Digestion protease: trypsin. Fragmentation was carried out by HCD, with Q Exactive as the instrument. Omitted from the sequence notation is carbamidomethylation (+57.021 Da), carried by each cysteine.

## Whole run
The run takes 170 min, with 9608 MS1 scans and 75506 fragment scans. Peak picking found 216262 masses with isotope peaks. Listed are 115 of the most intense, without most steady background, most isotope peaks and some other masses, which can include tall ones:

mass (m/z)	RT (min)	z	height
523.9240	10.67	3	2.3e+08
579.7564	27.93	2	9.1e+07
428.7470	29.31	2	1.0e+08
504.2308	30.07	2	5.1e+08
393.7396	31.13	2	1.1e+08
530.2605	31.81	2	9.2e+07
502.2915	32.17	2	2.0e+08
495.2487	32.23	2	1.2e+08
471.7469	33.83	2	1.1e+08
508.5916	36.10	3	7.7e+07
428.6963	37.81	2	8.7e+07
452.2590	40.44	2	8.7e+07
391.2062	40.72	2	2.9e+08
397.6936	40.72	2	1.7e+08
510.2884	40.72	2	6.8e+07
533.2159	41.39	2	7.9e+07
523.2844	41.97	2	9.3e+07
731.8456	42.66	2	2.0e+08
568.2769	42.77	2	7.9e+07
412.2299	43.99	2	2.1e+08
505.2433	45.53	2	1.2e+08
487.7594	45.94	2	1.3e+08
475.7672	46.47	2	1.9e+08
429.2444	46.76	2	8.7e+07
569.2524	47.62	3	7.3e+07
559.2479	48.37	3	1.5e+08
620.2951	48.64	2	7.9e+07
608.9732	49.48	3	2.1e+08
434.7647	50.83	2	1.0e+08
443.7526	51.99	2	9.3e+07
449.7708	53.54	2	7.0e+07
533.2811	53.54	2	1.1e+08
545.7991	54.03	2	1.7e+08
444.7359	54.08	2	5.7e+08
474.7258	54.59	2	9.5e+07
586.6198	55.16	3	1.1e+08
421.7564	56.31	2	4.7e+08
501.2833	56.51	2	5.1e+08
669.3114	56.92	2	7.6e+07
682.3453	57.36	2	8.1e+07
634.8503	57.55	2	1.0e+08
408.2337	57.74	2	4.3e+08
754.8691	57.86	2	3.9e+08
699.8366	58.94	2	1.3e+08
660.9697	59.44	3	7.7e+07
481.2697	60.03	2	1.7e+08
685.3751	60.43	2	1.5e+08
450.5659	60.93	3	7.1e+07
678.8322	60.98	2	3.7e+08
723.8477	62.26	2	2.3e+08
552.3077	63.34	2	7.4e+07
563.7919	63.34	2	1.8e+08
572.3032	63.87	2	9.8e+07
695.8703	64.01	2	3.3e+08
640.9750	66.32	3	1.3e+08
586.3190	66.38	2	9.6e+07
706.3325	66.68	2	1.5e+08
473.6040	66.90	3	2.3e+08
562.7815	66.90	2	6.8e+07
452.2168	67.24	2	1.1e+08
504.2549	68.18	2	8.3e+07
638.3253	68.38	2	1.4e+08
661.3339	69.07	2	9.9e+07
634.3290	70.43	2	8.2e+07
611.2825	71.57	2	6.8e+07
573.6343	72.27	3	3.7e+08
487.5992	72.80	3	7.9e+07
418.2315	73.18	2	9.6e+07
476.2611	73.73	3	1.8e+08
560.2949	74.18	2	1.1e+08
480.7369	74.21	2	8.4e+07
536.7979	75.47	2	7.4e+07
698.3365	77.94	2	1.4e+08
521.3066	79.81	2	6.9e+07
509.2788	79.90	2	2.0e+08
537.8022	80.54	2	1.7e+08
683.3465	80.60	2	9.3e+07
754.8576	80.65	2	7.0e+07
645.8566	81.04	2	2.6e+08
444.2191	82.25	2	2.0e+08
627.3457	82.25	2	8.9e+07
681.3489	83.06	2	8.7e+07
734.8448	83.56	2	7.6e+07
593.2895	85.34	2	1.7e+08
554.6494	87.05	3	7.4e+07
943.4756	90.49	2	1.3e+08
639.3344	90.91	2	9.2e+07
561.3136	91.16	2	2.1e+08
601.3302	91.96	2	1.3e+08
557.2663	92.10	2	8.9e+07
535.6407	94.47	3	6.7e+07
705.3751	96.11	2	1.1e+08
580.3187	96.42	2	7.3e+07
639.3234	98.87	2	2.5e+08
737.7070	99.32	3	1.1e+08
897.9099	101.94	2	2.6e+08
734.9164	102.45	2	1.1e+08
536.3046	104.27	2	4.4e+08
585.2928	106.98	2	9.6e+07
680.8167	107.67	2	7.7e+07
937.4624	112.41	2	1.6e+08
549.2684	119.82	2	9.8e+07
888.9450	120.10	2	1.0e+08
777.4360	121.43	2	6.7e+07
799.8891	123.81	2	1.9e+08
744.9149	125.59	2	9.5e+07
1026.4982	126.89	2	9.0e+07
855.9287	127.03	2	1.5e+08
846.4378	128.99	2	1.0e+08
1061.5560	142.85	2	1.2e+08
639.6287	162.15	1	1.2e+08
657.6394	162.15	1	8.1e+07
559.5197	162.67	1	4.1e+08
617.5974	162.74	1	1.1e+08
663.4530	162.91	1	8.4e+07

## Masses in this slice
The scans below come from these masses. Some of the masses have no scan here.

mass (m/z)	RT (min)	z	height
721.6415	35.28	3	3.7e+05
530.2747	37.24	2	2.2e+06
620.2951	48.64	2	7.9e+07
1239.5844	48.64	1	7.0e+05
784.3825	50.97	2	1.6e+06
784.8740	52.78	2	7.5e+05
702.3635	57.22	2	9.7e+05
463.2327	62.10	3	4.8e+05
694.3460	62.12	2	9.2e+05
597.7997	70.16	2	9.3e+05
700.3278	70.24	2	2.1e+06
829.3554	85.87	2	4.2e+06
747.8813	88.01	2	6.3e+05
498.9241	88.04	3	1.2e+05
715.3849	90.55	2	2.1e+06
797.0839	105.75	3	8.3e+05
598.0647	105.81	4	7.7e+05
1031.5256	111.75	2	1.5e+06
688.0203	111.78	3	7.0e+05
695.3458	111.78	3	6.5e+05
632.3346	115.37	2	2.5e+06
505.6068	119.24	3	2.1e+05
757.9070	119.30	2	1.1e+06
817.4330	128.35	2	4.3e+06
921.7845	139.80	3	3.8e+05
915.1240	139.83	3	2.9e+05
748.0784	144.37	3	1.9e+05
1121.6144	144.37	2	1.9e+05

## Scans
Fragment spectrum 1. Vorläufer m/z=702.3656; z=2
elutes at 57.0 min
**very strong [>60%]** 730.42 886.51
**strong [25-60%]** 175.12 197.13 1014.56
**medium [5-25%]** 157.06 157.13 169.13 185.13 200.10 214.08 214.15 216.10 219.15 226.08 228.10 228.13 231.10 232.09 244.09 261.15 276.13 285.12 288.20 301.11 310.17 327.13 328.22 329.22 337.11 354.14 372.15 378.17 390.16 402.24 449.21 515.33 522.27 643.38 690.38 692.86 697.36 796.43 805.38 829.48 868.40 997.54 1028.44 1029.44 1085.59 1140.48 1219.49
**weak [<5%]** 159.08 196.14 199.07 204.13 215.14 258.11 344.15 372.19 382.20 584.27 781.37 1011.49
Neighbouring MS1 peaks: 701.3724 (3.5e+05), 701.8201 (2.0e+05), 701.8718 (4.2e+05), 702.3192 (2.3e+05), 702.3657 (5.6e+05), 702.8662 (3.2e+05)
Rank 1: SGSSAQGVSQINLR (very high, 99%)
Peak assignments:
- internal SA, 159.08
- y1, 175.12
- internal AQ, 200.10
- b3-H2O, 214.08
- internal SQ, 216.10
- internal IN, 228.13
- b3, 232.09
- y2, 288.20
- b4-H2O, 301.11
- internal SAQG, 344.15
- b5-H2O, 372.15
- b5, 390.16
- y3, 402.24
- y4, 515.33
- y5, 643.38
- y6, 730.42
- y7, 829.48
- y8, 886.51
- y9-NH3, 997.54
- y9, 1014.56
- y10, 1085.59

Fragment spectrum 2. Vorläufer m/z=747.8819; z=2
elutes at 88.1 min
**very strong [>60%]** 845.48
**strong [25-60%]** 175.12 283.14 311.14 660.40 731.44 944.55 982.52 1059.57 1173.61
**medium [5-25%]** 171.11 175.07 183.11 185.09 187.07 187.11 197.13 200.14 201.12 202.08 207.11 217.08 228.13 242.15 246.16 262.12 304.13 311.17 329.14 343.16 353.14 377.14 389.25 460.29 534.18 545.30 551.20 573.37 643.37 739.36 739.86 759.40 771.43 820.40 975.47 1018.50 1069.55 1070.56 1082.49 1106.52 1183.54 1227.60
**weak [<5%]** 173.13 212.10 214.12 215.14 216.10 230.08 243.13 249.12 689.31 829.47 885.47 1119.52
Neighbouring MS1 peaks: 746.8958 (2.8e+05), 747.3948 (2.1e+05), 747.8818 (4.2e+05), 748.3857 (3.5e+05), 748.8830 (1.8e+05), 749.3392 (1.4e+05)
Rank 1: SSFNDVNASIATIR (very high, 99%)
Peak assignments:
- internal SI-CO, 173.13
- b2, 175.07
- y1, 175.12
- internal SI-H2O, 183.11
- internal TI-H2O, 197.13
- internal SI, 201.12
- internal ND-CO, 202.08
- internal VN, 214.12
- internal TI, 215.14
- internal ND, 230.08
- internal FN, 262.12
- b3-H2O, 304.13
- internal NDV, 329.14
- internal FND, 377.14
- y3, 389.25
- y4, 460.29
- b5-NH3, 534.18
- b5, 551.20
- y5, 573.37
- y6-NH3, 643.37
- y6, 660.40
- y7, 731.44
- precursor-NH3^2, 739.36
- precursor-NH3^2 isotope, 739.86
- y8, 845.48
- y9, 944.55
- y10, 1059.57
- b11, 1106.52
- y11, 1173.61

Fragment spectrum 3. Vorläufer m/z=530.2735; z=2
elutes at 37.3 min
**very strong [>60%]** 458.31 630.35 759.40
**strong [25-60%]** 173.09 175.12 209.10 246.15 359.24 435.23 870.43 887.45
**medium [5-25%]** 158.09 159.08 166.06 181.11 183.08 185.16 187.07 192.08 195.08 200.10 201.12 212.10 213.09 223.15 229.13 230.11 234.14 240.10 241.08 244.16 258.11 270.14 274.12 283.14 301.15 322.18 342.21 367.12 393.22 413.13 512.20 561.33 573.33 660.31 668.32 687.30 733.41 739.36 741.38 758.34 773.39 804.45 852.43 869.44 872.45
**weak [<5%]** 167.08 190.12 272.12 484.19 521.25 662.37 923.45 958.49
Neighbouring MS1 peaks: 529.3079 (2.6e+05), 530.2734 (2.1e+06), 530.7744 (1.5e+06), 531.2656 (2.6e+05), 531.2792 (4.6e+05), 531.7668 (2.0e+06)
Rank 1: TAQEGDVLAR (very high, 99%)
Peak assignments:
- y1-NH3, 158.09
- internal EG-CO, 159.08
- b2, 173.09
- y1, 175.12
- internal EG, 187.07
- internal AQ, 200.10
- y2-NH3, 229.13
- internal QE-CO, 230.11
- internal QE-H2O, 240.10
- y2, 246.15
- internal QE, 258.11
- internal GDV, 272.12
- b3-H2O, 283.14
- b3, 301.15
- y3-NH3, 342.21
- y3, 359.24
- y8-H2O^2, 435.23
- y4, 458.31
- y5, 573.33
- y6, 630.35
- y7-H2O, 741.38
- y7, 759.40
- y8-H2O, 869.44
- y8-NH3, 870.43
- y8, 887.45
- y9, 958.49

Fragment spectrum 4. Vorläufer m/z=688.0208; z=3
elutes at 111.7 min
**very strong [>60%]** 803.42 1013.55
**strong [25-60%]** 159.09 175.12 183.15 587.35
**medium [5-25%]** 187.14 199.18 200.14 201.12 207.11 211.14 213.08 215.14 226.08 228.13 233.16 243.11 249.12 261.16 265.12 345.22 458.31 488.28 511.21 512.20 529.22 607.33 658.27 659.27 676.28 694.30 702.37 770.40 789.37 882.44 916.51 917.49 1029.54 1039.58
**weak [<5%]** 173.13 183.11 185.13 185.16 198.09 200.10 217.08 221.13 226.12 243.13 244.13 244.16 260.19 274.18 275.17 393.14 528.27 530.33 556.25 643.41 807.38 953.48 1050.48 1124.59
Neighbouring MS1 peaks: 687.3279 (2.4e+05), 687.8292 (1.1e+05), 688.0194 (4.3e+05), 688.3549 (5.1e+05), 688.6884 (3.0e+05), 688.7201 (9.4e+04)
Rank 1: QSTETFINQPITDELAVR (very high, 99%)
Peak assignments:
- y1, 175.12
- internal PI-CO, 183.15
- internal LA, 185.13
- internal IT-CO, 187.14
- b2-H2O, 198.09
- internal IN-CO, 200.14
- internal PI, 211.14
- internal IT, 215.14
- internal TD, 217.08
- internal TF-CO, 221.13
- internal QP, 226.12
- internal IN, 228.13
- internal FI-CO, 233.16
- internal NQ, 243.11
- internal EL, 243.13
- internal TF, 249.12
- internal FI, 261.16
- y2, 274.18
- y3, 345.22
- y4, 458.31
- b5-H2O, 529.22
- y5, 587.35
- b6-H2O, 676.28
- b6, 694.30
- y6, 702.37
- b7-H2O, 789.37
- y7, 803.42
- b7, 807.38
- y8, 916.51
- y9, 1013.55
- y10-NH3, 1124.59

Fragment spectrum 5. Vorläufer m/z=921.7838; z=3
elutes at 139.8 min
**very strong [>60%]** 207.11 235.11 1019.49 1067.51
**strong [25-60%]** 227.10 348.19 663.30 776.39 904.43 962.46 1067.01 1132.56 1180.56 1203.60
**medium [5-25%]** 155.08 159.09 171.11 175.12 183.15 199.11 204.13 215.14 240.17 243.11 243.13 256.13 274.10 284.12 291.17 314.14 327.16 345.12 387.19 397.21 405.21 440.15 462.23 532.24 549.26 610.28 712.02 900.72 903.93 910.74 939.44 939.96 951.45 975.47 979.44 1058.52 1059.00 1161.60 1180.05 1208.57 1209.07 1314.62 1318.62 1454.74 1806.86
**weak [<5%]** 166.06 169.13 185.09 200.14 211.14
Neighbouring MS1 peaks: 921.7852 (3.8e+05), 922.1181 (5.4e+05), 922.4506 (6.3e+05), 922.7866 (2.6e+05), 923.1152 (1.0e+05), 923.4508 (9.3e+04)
Rank 1: SFLGPEPSAAPIENQALGWLNSNGSGK plus a sodium ion in place of a proton (+21.982 Da), site not determined (high, 90%)
Peak assignments:
- internal GP, 155.08
- W immonium, 159.09
- internal LG, 171.11
- internal PI-CO, 183.15
- internal PS, 185.09
- internal PE-CO, 199.11
- y2, 204.13
- a2, 207.11
- internal PI, 211.14
- internal PE, 227.10
- b2, 235.11
- internal NQ, 243.11
- internal PSA, 256.13
- internal GPE, 284.12
- y3, 291.17
- internal NQA, 314.14
- internal PSAA, 327.16
- b3, 348.19
- internal LGPE, 397.21
- b4, 405.21
- y5, 462.23
- y6-NH3, 532.24
- y6, 549.26
- y7, 663.30
- y8, 776.39
- y17^2, 903.93
- y9, 962.46
- y10, 1019.49
- y21-NH3^2, 1058.52
- y21^2, 1067.01
- y21^2 isotope, 1067.51
- y11, 1132.56
- y23^2, 1180.05
- y12, 1203.60
- y24^2, 1208.57
- y24^2 isotope, 1209.07
- y13-NH3, 1314.62
- b13, 1318.62
- y17, 1806.86

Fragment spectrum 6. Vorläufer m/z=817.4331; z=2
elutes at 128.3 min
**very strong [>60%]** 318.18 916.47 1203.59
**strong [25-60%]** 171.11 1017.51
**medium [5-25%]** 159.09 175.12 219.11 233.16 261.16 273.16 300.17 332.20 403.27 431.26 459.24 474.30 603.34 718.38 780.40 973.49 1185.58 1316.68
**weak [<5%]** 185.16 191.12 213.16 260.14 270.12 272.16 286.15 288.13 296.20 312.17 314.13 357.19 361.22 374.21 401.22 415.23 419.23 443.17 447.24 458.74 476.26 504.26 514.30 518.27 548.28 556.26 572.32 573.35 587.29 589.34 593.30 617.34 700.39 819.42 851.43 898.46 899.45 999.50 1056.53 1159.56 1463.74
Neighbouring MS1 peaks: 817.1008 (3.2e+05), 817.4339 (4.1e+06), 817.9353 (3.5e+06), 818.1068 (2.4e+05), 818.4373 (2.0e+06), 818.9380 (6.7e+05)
Rank 1: VAFIWTPTDELSVR (very high, 99%)
Peak assignments:
- W immonium, 159.09
- b2, 171.11
- y1, 175.12
- internal AF-CO, 191.12
- internal AF, 219.11
- internal FI-CO, 233.16
- internal WT-CO, 260.14
- internal FI, 261.16
- internal WT-H2O, 270.12
- internal WT, 288.13
- b3-H2O, 300.17
- internal PTD, 314.13
- b3, 318.18
- internal AFI, 332.20
- y3, 361.22
- internal IWT, 401.22
- a4, 403.27
- b4, 431.26
- internal PTDE, 443.17
- internal FIW, 447.24
- y8^2, 458.74
- y4, 474.30
- internal AFIW, 518.27
- internal FIWT, 548.28
- internal PTDEL, 556.26
- a5, 589.34
- y10-H2O^2, 593.30
- y5, 603.34
- b5, 617.34
- b6, 718.38
- y7, 819.42
- y8-H2O, 898.46
- y8-NH3, 899.45
- y8, 916.47
- y9-H2O, 999.50
- y9, 1017.51
- y10-H2O, 1185.58
- y10, 1203.59
- y11, 1316.68
- y12, 1463.74

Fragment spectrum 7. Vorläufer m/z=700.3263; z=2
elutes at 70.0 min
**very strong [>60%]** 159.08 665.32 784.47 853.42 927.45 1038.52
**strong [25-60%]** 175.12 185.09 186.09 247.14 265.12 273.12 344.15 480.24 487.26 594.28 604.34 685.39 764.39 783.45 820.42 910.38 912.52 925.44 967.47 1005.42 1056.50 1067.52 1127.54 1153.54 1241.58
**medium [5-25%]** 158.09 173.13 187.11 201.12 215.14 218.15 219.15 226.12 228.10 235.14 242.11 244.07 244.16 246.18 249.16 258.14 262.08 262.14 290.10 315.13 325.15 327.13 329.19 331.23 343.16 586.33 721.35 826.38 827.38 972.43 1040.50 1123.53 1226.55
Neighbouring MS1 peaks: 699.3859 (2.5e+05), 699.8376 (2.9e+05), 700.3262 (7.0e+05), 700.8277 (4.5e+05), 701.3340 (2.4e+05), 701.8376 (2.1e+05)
Rank 1: SANAEYVANFADK (very high, 99%)
Peak assignments:
- b2, 159.08
- y2, 262.14
- b3, 273.12
- internal NAE, 315.13
- b4-NH3, 327.13
- b4, 344.15
- y4, 480.24
- y5, 594.28
- y6, 665.32
- y7, 764.39
- y8, 927.45
- y9, 1056.50
- y10, 1127.54
- y11, 1241.58

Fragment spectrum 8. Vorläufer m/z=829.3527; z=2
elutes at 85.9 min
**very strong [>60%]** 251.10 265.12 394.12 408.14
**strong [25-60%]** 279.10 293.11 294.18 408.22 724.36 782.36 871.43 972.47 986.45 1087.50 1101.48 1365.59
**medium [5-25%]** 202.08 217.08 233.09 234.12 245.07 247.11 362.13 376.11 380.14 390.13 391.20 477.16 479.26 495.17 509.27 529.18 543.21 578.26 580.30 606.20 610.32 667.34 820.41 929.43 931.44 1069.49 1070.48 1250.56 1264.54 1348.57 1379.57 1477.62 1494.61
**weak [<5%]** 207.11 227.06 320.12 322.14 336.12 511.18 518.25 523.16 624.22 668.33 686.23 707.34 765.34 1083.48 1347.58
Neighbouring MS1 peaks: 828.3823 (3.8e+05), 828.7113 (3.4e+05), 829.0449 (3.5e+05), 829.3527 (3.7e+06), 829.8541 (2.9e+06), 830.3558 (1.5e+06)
Rank 1: YEDYDTFGSTANFK (very high, 99%)
Peak assignments:
- internal DT, 217.08
- internal ED-H2O, 227.06
- internal ED, 245.07
- internal DY-CO, 251.10
- a2, 265.12
- internal DY, 279.10
- b2, 293.11
- y2, 294.18
- a3, 380.14
- b3-H2O, 390.13
- y3-NH3, 391.20
- internal DYD, 394.12
- b3, 408.14
- y3, 408.22
- y4, 479.26
- internal DYDT, 495.17
- internal EDYD, 523.16
- y5, 580.30
- y6, 667.34
- b5, 686.23
- y7, 724.36
- y8, 871.43
- y9, 972.47
- y10-H2O, 1069.49
- y10-NH3, 1070.48
- y10, 1087.50
- y11, 1250.56
- y12-H2O, 1347.58
- y12-NH3, 1348.57
- y12, 1365.59

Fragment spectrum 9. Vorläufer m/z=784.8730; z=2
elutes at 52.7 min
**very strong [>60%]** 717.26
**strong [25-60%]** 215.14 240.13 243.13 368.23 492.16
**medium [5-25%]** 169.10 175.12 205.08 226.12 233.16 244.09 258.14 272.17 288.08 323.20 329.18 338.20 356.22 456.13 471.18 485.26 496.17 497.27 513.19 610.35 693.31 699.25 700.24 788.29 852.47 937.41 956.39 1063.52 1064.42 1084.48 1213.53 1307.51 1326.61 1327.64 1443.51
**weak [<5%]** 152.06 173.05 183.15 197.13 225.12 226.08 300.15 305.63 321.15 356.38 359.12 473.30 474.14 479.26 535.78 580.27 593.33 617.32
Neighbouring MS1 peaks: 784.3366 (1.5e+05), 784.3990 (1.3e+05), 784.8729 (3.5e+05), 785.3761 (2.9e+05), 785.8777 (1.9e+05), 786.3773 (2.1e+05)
Rank 1: ELLEKPAAPQN[Deamidated]GDGE (high, 95%)
Peak assignments:
- internal PA, 169.10
- internal N[Deamidated]G, 173.05
- y2, 205.08
- a2, 215.14
- b2-H2O, 225.12
- internal PQ, 226.12
- internal PAA, 240.13
- b2, 243.13
- internal QN[Deamidated], 244.09
- internal EK, 258.14
- internal N[Deamidated]GD, 288.08
- b3-H2O, 338.20
- b3, 356.22
- y4-H2O, 359.12
- internal KPAA, 368.23
- y5-H2O, 474.14
- b4, 485.26
- y5, 492.16
- internal PQN[Deamidated]GD, 513.19
- internal PAAPQN[Deamidated], 580.27
- y7-H2O, 699.25
- y7-NH3, 700.24
- y7, 717.26
- y8, 788.29
- b8, 852.47
- y10, 956.39
- y11, 1084.48
- y12, 1213.53
- y13, 1326.61

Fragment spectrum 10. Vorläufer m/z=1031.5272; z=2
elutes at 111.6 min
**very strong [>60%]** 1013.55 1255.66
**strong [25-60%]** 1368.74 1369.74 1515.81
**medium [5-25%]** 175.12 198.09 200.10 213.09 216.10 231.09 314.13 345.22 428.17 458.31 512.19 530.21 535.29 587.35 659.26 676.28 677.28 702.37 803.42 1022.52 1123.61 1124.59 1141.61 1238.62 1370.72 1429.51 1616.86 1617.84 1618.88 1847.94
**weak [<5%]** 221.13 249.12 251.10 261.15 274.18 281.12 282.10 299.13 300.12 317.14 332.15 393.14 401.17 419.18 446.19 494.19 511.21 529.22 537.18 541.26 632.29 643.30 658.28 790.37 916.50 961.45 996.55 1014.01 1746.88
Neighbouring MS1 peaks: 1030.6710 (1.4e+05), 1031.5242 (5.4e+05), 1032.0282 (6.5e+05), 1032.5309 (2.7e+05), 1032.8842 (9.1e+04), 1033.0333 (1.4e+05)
The same neutral mass as scan 4, at another charge and at about the same time. Recurring here: that scan's y2, y3, y4, y5, y6, y7, y8 and y9.
Rank 1: QSTETFINQPITDELAVR (very high, 99%)
Peak assignments:
- y1, 175.12
- b2-H2O, 198.09
- b2, 216.10
- internal TF-CO, 221.13
- internal TF, 249.12
- y2, 274.18
- b3-H2O, 299.13
- b3-NH3, 300.12
- internal TET-H2O, 314.13
- b3, 317.14
- internal TET, 332.15
- y3, 345.22
- b4-H2O, 428.17
- b4, 446.19
- y4, 458.31
- b5-H2O, 529.22
- b5-NH3, 530.21
- y5, 587.35
- b6-H2O, 676.28
- b6-NH3, 677.28
- y6, 702.37
- b7-NH3, 790.37
- y7, 803.42
- y8, 916.50
- y9-NH3, 996.55
- y9, 1013.55
- precursor-H2O^2, 1022.52
- y10-H2O, 1123.61
- y10-NH3, 1124.59
- y10, 1141.61
- y11-NH3, 1238.62
- y11, 1255.66
- y12, 1368.74
- y12 isotope, 1369.74
- y13, 1515.81
- y14, 1616.86

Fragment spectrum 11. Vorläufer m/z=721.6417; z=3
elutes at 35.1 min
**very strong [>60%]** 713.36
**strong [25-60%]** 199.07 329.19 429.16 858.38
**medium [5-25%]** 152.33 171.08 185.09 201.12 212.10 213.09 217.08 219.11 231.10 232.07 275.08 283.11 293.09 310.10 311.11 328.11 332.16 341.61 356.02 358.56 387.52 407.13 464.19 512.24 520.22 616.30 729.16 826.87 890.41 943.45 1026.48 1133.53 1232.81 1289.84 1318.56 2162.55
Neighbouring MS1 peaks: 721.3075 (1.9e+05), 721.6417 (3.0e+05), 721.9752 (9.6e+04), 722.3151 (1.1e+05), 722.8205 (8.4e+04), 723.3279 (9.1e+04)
Rank 1: ESETPNDHYM[Oxidation]TQPSAEGPR isolated at M+1 (high, 90%)
Peak assignments:
- internal PS, 185.09
- b2-H2O, 199.07
- internal PN, 212.10
- internal ET-H2O, 213.09
- b2, 217.08
- internal ET, 231.10
- internal YM[Oxidation]-CO, 283.11
- internal YM[Oxidation], 311.11
- b3-H2O, 328.11
- y3, 329.19
- b4-H2O, 429.16
- internal PNDH, 464.19
- y5-NH3, 512.24
- y6, 616.30
- y7, 713.36
- y15^2, 858.38

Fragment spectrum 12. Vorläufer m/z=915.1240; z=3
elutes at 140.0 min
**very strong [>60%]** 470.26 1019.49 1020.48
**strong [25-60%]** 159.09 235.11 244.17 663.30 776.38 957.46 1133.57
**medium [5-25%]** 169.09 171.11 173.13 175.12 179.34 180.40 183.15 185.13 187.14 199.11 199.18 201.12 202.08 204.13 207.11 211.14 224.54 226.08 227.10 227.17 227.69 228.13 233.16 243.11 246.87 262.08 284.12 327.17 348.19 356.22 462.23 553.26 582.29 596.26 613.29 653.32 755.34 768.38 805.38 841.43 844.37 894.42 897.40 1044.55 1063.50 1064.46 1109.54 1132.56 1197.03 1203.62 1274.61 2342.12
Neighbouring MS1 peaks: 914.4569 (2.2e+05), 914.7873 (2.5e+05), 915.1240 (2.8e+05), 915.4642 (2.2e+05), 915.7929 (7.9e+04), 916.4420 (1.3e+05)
Rank 1: SFLGPEPSAAPIENQALGWLNSNGSGK isolated at M+2 (high, 90%)
Peak assignments:
- W immonium, 159.09
- internal GSG, 202.08
- y2, 204.13
- a2, 207.11
- b2, 235.11
- internal GPE, 284.12
- internal PSAA, 327.17
- b3, 348.19
- y5, 462.23
- internal PIENQ, 582.29
- b6-H2O, 613.29
- internal PIENQA, 653.32
- y7, 663.30
- y8, 776.38
- b10, 957.46
- y10, 1019.49
- y11, 1132.56
- y11 isotope, 1133.57
- y12, 1203.62

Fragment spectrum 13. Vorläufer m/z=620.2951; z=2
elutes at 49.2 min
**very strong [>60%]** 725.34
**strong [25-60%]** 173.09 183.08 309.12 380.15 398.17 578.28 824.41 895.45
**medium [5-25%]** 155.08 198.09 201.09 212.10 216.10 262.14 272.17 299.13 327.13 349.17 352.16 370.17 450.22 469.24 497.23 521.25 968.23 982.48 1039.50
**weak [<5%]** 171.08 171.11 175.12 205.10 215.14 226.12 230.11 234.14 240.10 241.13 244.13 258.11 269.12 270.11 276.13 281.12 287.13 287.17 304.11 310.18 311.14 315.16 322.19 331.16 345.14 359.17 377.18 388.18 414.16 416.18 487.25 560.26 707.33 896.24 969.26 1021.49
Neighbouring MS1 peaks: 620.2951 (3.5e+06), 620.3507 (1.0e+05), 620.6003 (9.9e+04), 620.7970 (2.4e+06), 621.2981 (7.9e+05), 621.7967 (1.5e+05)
Rank 1: EAGSAVFGATSDK (very high, 99%)
Peak assignments:
- internal AV, 171.11
- a2, 173.09
- b2-H2O, 183.08
- internal AGS-H2O, 198.09
- b2, 201.09
- internal FG, 205.10
- internal AGS, 216.10
- a3, 230.11
- b3-H2O, 240.10
- y2-H2O, 244.13
- b3, 258.11
- y2, 262.14
- internal FGA, 276.13
- internal AGSA, 287.13
- internal TSD, 304.11
- internal GSAV, 315.16
- b4-H2O, 327.13
- y3-H2O, 331.16
- b4, 345.14
- y3, 349.17
- internal FGAT, 377.18
- a5, 388.18
- b5-H2O, 398.17
- b5, 416.18
- y4, 450.22
- b6-H2O, 497.23
- y5, 521.25
- y6-H2O, 560.26
- y6, 578.28
- y7-H2O, 707.33
- y7, 725.34
- y8, 824.41
- y9, 895.45
- y10, 982.48
- y11-H2O, 1021.49
- y11, 1039.50

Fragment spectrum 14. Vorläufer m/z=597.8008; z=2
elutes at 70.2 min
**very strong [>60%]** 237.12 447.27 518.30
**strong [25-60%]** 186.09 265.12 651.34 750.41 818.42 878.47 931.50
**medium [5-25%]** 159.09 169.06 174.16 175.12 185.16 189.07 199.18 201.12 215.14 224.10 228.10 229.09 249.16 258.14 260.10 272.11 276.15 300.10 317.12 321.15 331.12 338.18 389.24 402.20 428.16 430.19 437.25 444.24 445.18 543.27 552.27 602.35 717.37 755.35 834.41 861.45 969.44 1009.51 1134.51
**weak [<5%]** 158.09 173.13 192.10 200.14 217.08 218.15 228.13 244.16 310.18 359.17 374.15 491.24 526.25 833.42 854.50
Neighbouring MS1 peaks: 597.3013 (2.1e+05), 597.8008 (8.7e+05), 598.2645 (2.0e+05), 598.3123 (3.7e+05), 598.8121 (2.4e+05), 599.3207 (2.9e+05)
Rank 1: ANMQVVDVYR (very high, 99%)
Peak assignments:
- a2, 158.09
- b2-NH3, 169.06
- y1, 175.12
- b2, 186.09
- b3-NH3, 300.10
- b3, 317.12
- y2-NH3, 321.15
- y2, 338.18
- internal MQV, 359.17
- internal NMQ, 374.15
- b4-NH3, 428.16
- y3, 437.25
- b4, 445.18
- b5-H2O, 526.25
- y4, 552.27
- y5, 651.34
- y6, 750.41
- y7-NH3, 861.45
- y7, 878.47
- y8, 1009.51

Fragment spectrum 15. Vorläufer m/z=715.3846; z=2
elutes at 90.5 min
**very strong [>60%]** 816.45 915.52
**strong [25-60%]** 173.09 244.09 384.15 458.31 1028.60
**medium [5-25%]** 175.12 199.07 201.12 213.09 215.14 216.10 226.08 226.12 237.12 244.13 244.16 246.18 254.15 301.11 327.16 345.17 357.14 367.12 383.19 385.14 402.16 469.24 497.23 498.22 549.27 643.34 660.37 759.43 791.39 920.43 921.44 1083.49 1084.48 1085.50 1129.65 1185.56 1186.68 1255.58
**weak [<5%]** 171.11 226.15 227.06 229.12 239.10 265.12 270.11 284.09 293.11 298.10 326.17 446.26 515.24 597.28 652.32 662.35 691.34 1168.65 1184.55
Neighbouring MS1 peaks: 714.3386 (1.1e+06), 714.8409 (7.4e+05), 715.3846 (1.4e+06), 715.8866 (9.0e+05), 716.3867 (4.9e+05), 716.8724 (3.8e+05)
Rank 1: NEGTIVGVSDGIIR (very high, 99%)
Peak assignments:
- internal GI, 171.11
- y1, 175.12
- internal TI, 215.14
- a2, 216.10
- b2-H2O, 226.08
- internal GVS-H2O, 226.12
- b2-NH3, 227.06
- b2, 244.09
- internal GVS, 244.13
- b3-NH3, 284.09
- b3, 301.11
- b4-H2O, 384.15
- b4, 402.16
- y4, 458.31
- b5-H2O, 497.23
- b5, 515.24
- b6-NH3, 597.28
- y6-NH3, 643.34
- y6, 660.37
- y7, 759.43
- y8, 816.45
- y9, 915.52
- y10, 1028.60
- y11, 1129.65
- y12-H2O, 1168.65
- y12, 1186.68

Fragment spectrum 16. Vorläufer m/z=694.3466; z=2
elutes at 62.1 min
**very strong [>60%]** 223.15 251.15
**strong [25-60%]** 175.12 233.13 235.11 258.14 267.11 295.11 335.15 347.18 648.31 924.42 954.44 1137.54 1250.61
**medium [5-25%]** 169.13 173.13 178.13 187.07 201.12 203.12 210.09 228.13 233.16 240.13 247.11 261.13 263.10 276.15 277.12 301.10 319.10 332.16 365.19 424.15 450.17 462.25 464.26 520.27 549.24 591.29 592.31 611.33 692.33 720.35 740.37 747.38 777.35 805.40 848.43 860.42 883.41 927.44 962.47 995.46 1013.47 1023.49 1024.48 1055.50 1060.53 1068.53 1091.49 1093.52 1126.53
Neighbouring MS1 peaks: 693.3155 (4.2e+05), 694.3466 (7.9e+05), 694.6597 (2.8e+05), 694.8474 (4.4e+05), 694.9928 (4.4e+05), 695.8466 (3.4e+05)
Rank 1: HLNVFEGESVEK (very high, 99%)
Peak assignments:
- internal EG, 187.07
- a2, 223.15
- internal LN, 228.13
- b2, 251.15
- y2-H2O, 258.14
- y2, 276.15
- internal FE, 277.12
- b3-H2O, 347.18
- b3, 365.19
- y4, 462.25
- b4, 464.26
- y5, 591.29
- b5, 611.33
- y6, 648.31
- b6, 740.37
- y7, 777.35
- y8, 924.42
- b9-H2O, 995.46
- b9, 1013.47
- y9, 1023.49
- y10, 1137.54
- y11, 1250.61
Probably mixed in: ASCIAYETVTDR, 2+, precursor 693.32. Ions: y1 175.12, b3 319.10, y6 720.35, y7 883.41, y8 954.44

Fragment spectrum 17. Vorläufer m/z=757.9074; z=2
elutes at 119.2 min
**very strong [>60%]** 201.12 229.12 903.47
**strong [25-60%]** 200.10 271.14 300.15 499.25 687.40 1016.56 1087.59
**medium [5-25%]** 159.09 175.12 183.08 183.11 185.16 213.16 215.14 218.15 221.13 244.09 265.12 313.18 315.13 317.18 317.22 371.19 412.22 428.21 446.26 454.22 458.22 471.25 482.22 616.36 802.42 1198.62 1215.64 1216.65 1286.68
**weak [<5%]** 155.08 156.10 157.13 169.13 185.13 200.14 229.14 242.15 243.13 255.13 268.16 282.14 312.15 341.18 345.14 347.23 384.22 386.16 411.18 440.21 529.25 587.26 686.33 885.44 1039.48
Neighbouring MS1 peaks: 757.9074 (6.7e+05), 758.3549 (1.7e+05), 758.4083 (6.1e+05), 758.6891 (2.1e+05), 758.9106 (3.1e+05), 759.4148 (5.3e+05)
Rank 1: DIAQAITDAGIEVAK (very high, 99%)
Peak assignments:
- internal IA-CO, 157.13
- internal IA, 185.13
- internal AQ, 200.10
- y2-H2O, 200.14
- a2, 201.12
- internal IT, 215.14
- y2, 218.15
- b2, 229.12
- internal AGI, 242.15
- internal IE, 243.13
- internal DAG, 244.09
- internal AQA, 271.14
- b3-H2O, 282.14
- b3, 300.15
- internal IAQ, 313.18
- y3, 317.22
- internal TDAG, 345.14
- internal AGIE, 371.19
- internal IAQA, 384.22
- b4-NH3, 411.18
- b4, 428.21
- y4, 446.26
- a5, 471.25
- b5-NH3, 482.22
- b5, 499.25
- y6, 616.36
- y7, 687.40
- y8, 802.42
- y9, 903.47
- y10, 1016.56
- y11, 1087.59
- y12-NH3, 1198.62
- y12, 1215.64
- y12 isotope, 1216.65
- y13, 1286.68

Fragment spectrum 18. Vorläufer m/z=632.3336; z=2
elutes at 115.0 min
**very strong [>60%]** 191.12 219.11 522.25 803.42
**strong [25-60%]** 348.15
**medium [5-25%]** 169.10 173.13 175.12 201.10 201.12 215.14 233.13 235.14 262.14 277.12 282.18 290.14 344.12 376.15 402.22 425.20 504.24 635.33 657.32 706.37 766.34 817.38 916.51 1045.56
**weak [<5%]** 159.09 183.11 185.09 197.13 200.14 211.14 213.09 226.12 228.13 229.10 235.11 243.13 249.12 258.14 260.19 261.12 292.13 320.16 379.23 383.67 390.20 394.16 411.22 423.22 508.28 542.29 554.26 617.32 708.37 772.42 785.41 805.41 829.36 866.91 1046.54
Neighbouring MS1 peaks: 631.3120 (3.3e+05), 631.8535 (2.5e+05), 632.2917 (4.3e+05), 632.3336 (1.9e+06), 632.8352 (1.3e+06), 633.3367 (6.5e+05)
Rank 1: AFELPALPYDK (very high, 99%)
Peak assignments:
- internal PA, 169.10
- a2, 191.12
- b2-H2O, 201.10
- internal LP, 211.14
- internal EL-CO, 215.14
- b2, 219.11
- internal PY-CO, 233.13
- internal EL, 243.13
- internal FE-CO, 249.12
- internal PY, 261.12
- y2, 262.14
- internal FE, 277.12
- internal LPA, 282.18
- a3, 320.16
- b3, 348.15
- internal PYD, 376.15
- internal PALP, 379.23
- internal FEL, 390.20
- y7^2, 402.22
- internal ELPA, 411.22
- y3, 425.20
- y4-H2O, 504.24
- y4, 522.25
- internal PALPY, 542.29
- y5-H2O, 617.32
- y5, 635.33
- internal PALPYD, 657.32
- y6, 706.37
- y7-H2O, 785.41
- y7, 803.42
- y8, 916.51
- y9, 1045.56

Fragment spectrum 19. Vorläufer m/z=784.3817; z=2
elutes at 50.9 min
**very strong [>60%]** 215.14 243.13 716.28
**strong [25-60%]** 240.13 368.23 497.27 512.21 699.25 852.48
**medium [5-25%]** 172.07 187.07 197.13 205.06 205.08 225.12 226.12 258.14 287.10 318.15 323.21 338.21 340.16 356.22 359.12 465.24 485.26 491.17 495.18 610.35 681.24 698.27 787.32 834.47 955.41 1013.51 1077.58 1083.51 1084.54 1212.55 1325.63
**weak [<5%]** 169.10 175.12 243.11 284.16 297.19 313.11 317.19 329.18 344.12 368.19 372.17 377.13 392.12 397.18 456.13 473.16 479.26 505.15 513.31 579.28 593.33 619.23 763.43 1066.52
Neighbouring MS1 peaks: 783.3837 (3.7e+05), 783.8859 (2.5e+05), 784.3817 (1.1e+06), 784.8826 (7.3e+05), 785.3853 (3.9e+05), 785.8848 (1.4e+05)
Compared with scan 9, the neutral mass is about 0.98 Da lighter. Shared peaks include scan 9's b2, b3, b4, b8 and y2. Shifted by that mass: scan 9's y5 to 491.17, y7 to 716.28, y8 to 787.32, y10 to 955.41, y11 to 1083.51.
Rank 1: ELLEKPAAPQNGDGE (very high, 99%)
Peak assignments:
- internal PA, 169.10
- internal NG, 172.07
- y2-H2O, 187.07
- y2, 205.08
- a2, 215.14
- b2-H2O, 225.12
- internal PQ, 226.12
- internal PAA, 240.13
- internal QN, 243.11
- b2, 243.13
- internal EK, 258.14
- internal NGD, 287.10
- internal KPA, 297.19
- b3-H2O, 338.21
- internal PQN, 340.16
- internal NGDG, 344.12
- b3, 356.22
- y4-H2O, 359.12
- internal AAPQ, 368.19
- internal KPAA, 368.23
- y4, 377.13
- internal PQNG, 397.18
- internal PAAPQ, 465.24
- y5-H2O, 473.16
- b4, 485.26
- y5, 491.17
- internal PQNGD, 512.21
- internal PAAPQN, 579.28
- y6, 619.23
- y7-H2O, 698.27
- y7-NH3, 699.25
- y7, 716.28
- b7-H2O, 763.43
- y8, 787.32
- b8-H2O, 834.47
- b8, 852.48
- y10, 955.41
- y11, 1083.51
- y12, 1212.55
- y13, 1325.63

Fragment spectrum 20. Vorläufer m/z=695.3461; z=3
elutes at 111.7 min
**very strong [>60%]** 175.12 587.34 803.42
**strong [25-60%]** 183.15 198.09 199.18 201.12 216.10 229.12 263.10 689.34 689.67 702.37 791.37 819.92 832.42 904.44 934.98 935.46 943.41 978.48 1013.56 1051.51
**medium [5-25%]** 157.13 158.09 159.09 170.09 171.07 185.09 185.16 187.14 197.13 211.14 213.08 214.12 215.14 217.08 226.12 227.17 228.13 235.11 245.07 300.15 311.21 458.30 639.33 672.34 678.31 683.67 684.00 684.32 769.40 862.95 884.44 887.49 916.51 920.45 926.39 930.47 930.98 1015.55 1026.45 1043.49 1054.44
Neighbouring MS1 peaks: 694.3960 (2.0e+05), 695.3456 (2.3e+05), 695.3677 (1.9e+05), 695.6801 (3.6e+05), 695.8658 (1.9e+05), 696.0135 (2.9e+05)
Rank 1: no reliable match

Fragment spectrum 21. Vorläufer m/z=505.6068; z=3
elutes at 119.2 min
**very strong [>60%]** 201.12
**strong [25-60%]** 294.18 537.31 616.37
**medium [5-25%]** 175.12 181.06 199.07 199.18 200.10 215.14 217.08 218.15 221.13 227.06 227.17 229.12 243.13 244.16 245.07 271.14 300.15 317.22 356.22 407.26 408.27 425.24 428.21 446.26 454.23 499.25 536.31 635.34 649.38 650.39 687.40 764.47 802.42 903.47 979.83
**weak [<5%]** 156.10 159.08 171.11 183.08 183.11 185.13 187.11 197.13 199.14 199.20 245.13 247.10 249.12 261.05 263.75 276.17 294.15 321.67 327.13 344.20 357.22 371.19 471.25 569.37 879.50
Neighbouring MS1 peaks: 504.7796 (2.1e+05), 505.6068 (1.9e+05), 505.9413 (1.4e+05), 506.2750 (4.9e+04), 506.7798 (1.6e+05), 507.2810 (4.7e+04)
The same neutral mass as scan 17, at another charge and at about the same time. Shared peaks include scan 17's b5, y2, y3, y4, y6, y7, y8 and y9.
Rank 1: DIAQAITDAGIEVAK (very high, 99%)
Peak assignments:
- internal GI, 171.11
- internal IA, 185.13
- internal IT-H2O, 197.13
- internal TD-H2O, 199.07
- internal AQ, 200.10
- a2, 201.12
- internal IT, 215.14
- internal TD, 217.08
- y2, 218.15
- b2, 229.12
- internal IE, 243.13
- internal AQA, 271.14
- b3, 300.15
- y3, 317.22
- y7^2, 344.20
- internal AGIE, 371.19
- b4, 428.21
- y4, 446.26
- b5, 499.25
- y6, 616.37
- y7, 687.40
- y8, 802.42
- y9, 903.47

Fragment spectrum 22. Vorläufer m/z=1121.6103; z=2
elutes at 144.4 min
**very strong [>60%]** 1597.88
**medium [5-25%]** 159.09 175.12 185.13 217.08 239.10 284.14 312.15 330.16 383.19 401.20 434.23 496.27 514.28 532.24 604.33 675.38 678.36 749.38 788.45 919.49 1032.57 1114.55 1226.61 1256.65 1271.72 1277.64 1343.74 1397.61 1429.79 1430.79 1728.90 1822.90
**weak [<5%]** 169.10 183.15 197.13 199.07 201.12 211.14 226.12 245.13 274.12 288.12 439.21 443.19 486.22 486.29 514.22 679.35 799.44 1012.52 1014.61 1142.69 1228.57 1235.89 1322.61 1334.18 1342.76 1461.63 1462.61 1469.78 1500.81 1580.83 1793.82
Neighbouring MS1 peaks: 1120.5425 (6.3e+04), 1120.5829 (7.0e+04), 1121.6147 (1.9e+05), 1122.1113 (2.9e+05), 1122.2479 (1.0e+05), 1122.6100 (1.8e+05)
Rank 1: LASEIMPASAEQLLLAGITSAR (very high, 99%)
Peak assignments:
- internal PA, 169.10
- y1, 175.12
- b2, 185.13
- internal SE-H2O, 199.07
- internal SE, 217.08
- internal IM, 245.13
- internal ASE, 288.12
- internal SEI-H2O, 312.15
- internal SEI, 330.16
- b4-H2O, 383.19
- b4, 401.20
- y4, 434.23
- a5, 486.29
- b5-H2O, 496.27
- b5, 514.28
- y6, 604.33
- y7, 675.38
- y8, 788.45
- y16^2, 799.44
- y10, 1014.61
- y11, 1142.69
- b12, 1228.57
- y12, 1271.72
- y13, 1342.76
- y14, 1429.79
- y14 isotope, 1430.79
- y15, 1500.81
- y16-NH3, 1580.83
- y16, 1597.88
- y17, 1728.90

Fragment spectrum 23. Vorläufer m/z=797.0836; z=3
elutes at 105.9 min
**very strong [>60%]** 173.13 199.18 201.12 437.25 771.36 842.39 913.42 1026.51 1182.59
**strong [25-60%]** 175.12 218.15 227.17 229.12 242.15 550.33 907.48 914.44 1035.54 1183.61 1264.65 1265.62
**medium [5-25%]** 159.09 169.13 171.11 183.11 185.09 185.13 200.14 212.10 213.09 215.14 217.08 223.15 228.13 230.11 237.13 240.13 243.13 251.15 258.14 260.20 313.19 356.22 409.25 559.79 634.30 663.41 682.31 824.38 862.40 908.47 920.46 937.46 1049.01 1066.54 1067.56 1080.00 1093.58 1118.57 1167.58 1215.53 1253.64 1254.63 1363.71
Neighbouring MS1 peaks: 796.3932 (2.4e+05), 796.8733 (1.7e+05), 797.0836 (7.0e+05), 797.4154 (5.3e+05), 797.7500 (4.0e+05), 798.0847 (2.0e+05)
Rank 1: SIVHILDEQTAGVIAAHAESEKA (very high, 99%)
Peak assignments:
- a2, 173.13
- b2-H2O, 183.11
- internal IA, 185.13
- internal IL-CO, 199.18
- y2-H2O, 200.14
- b2, 201.12
- internal QT-H2O, 212.10
- internal ES, 217.08
- y2, 218.15
- internal HI-CO, 223.15
- internal IL, 227.17
- internal AGV, 228.13
- internal LD, 229.12
- internal QT, 230.11
- internal VH, 237.13
- internal EK-H2O, 240.13
- internal HI, 251.15
- internal EK, 258.14
- a4, 409.25
- b4, 437.25
- b5, 550.33
- b10-H2O^2, 559.79
- y6, 634.30
- b6, 663.41
- y7, 771.36
- y8-H2O, 824.38
- y8, 842.39
- b8, 907.48
- y9, 913.42
- y18^2, 920.46
- y10, 1026.51
- b9, 1035.54
- b10-H2O, 1118.57
- y12, 1182.59
- y13, 1253.64
- b12, 1264.65
- b13, 1363.71

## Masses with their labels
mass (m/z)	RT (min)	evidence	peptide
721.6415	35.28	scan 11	ESETPNDHYM[Oxidation]TQPSAEGPR isolated at M+1
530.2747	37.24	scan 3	TAQEGDVLAR
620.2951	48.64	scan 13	EAGSAVFGATSDK
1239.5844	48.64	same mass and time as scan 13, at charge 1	EAGSAVFGATSDK
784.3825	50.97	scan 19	ELLEKPAAPQNGDGE
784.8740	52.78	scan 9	ELLEKPAAPQN[Deamidated]GDGE
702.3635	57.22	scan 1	SGSSAQGVSQINLR
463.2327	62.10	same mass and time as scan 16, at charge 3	HLNVFEGESVEK
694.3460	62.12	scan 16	HLNVFEGESVEK
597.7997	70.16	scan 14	ANMQVVDVYR
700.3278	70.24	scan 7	SANAEYVANFADK
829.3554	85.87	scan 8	YEDYDTFGSTANFK
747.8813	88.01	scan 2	SSFNDVNASIATIR
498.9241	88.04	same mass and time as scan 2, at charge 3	SSFNDVNASIATIR
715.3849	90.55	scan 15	NEGTIVGVSDGIIR
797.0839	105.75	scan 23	SIVHILDEQTAGVIAAHAESEKA
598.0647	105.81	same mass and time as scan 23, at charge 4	SIVHILDEQTAGVIAAHAESEKA
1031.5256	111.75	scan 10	QSTETFINQPITDELAVR
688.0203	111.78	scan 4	QSTETFINQPITDELAVR
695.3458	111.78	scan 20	unknown
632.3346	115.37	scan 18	AFELPALPYDK
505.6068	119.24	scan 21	DIAQAITDAGIEVAK
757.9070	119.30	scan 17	DIAQAITDAGIEVAK
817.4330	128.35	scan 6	VAFIWTPTDELSVR
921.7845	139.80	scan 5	SFLGPEPSAAPIENQALGWLNSNGSGK + a sodium ion in place of a proton (+21.982 Da) (site open)
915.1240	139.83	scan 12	SFLGPEPSAAPIENQALGWLNSNGSGK isolated at M+2
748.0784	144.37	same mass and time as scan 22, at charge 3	LASEIMPASAEQLLLAGITSAR
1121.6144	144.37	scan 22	LASEIMPASAEQLLLAGITSAR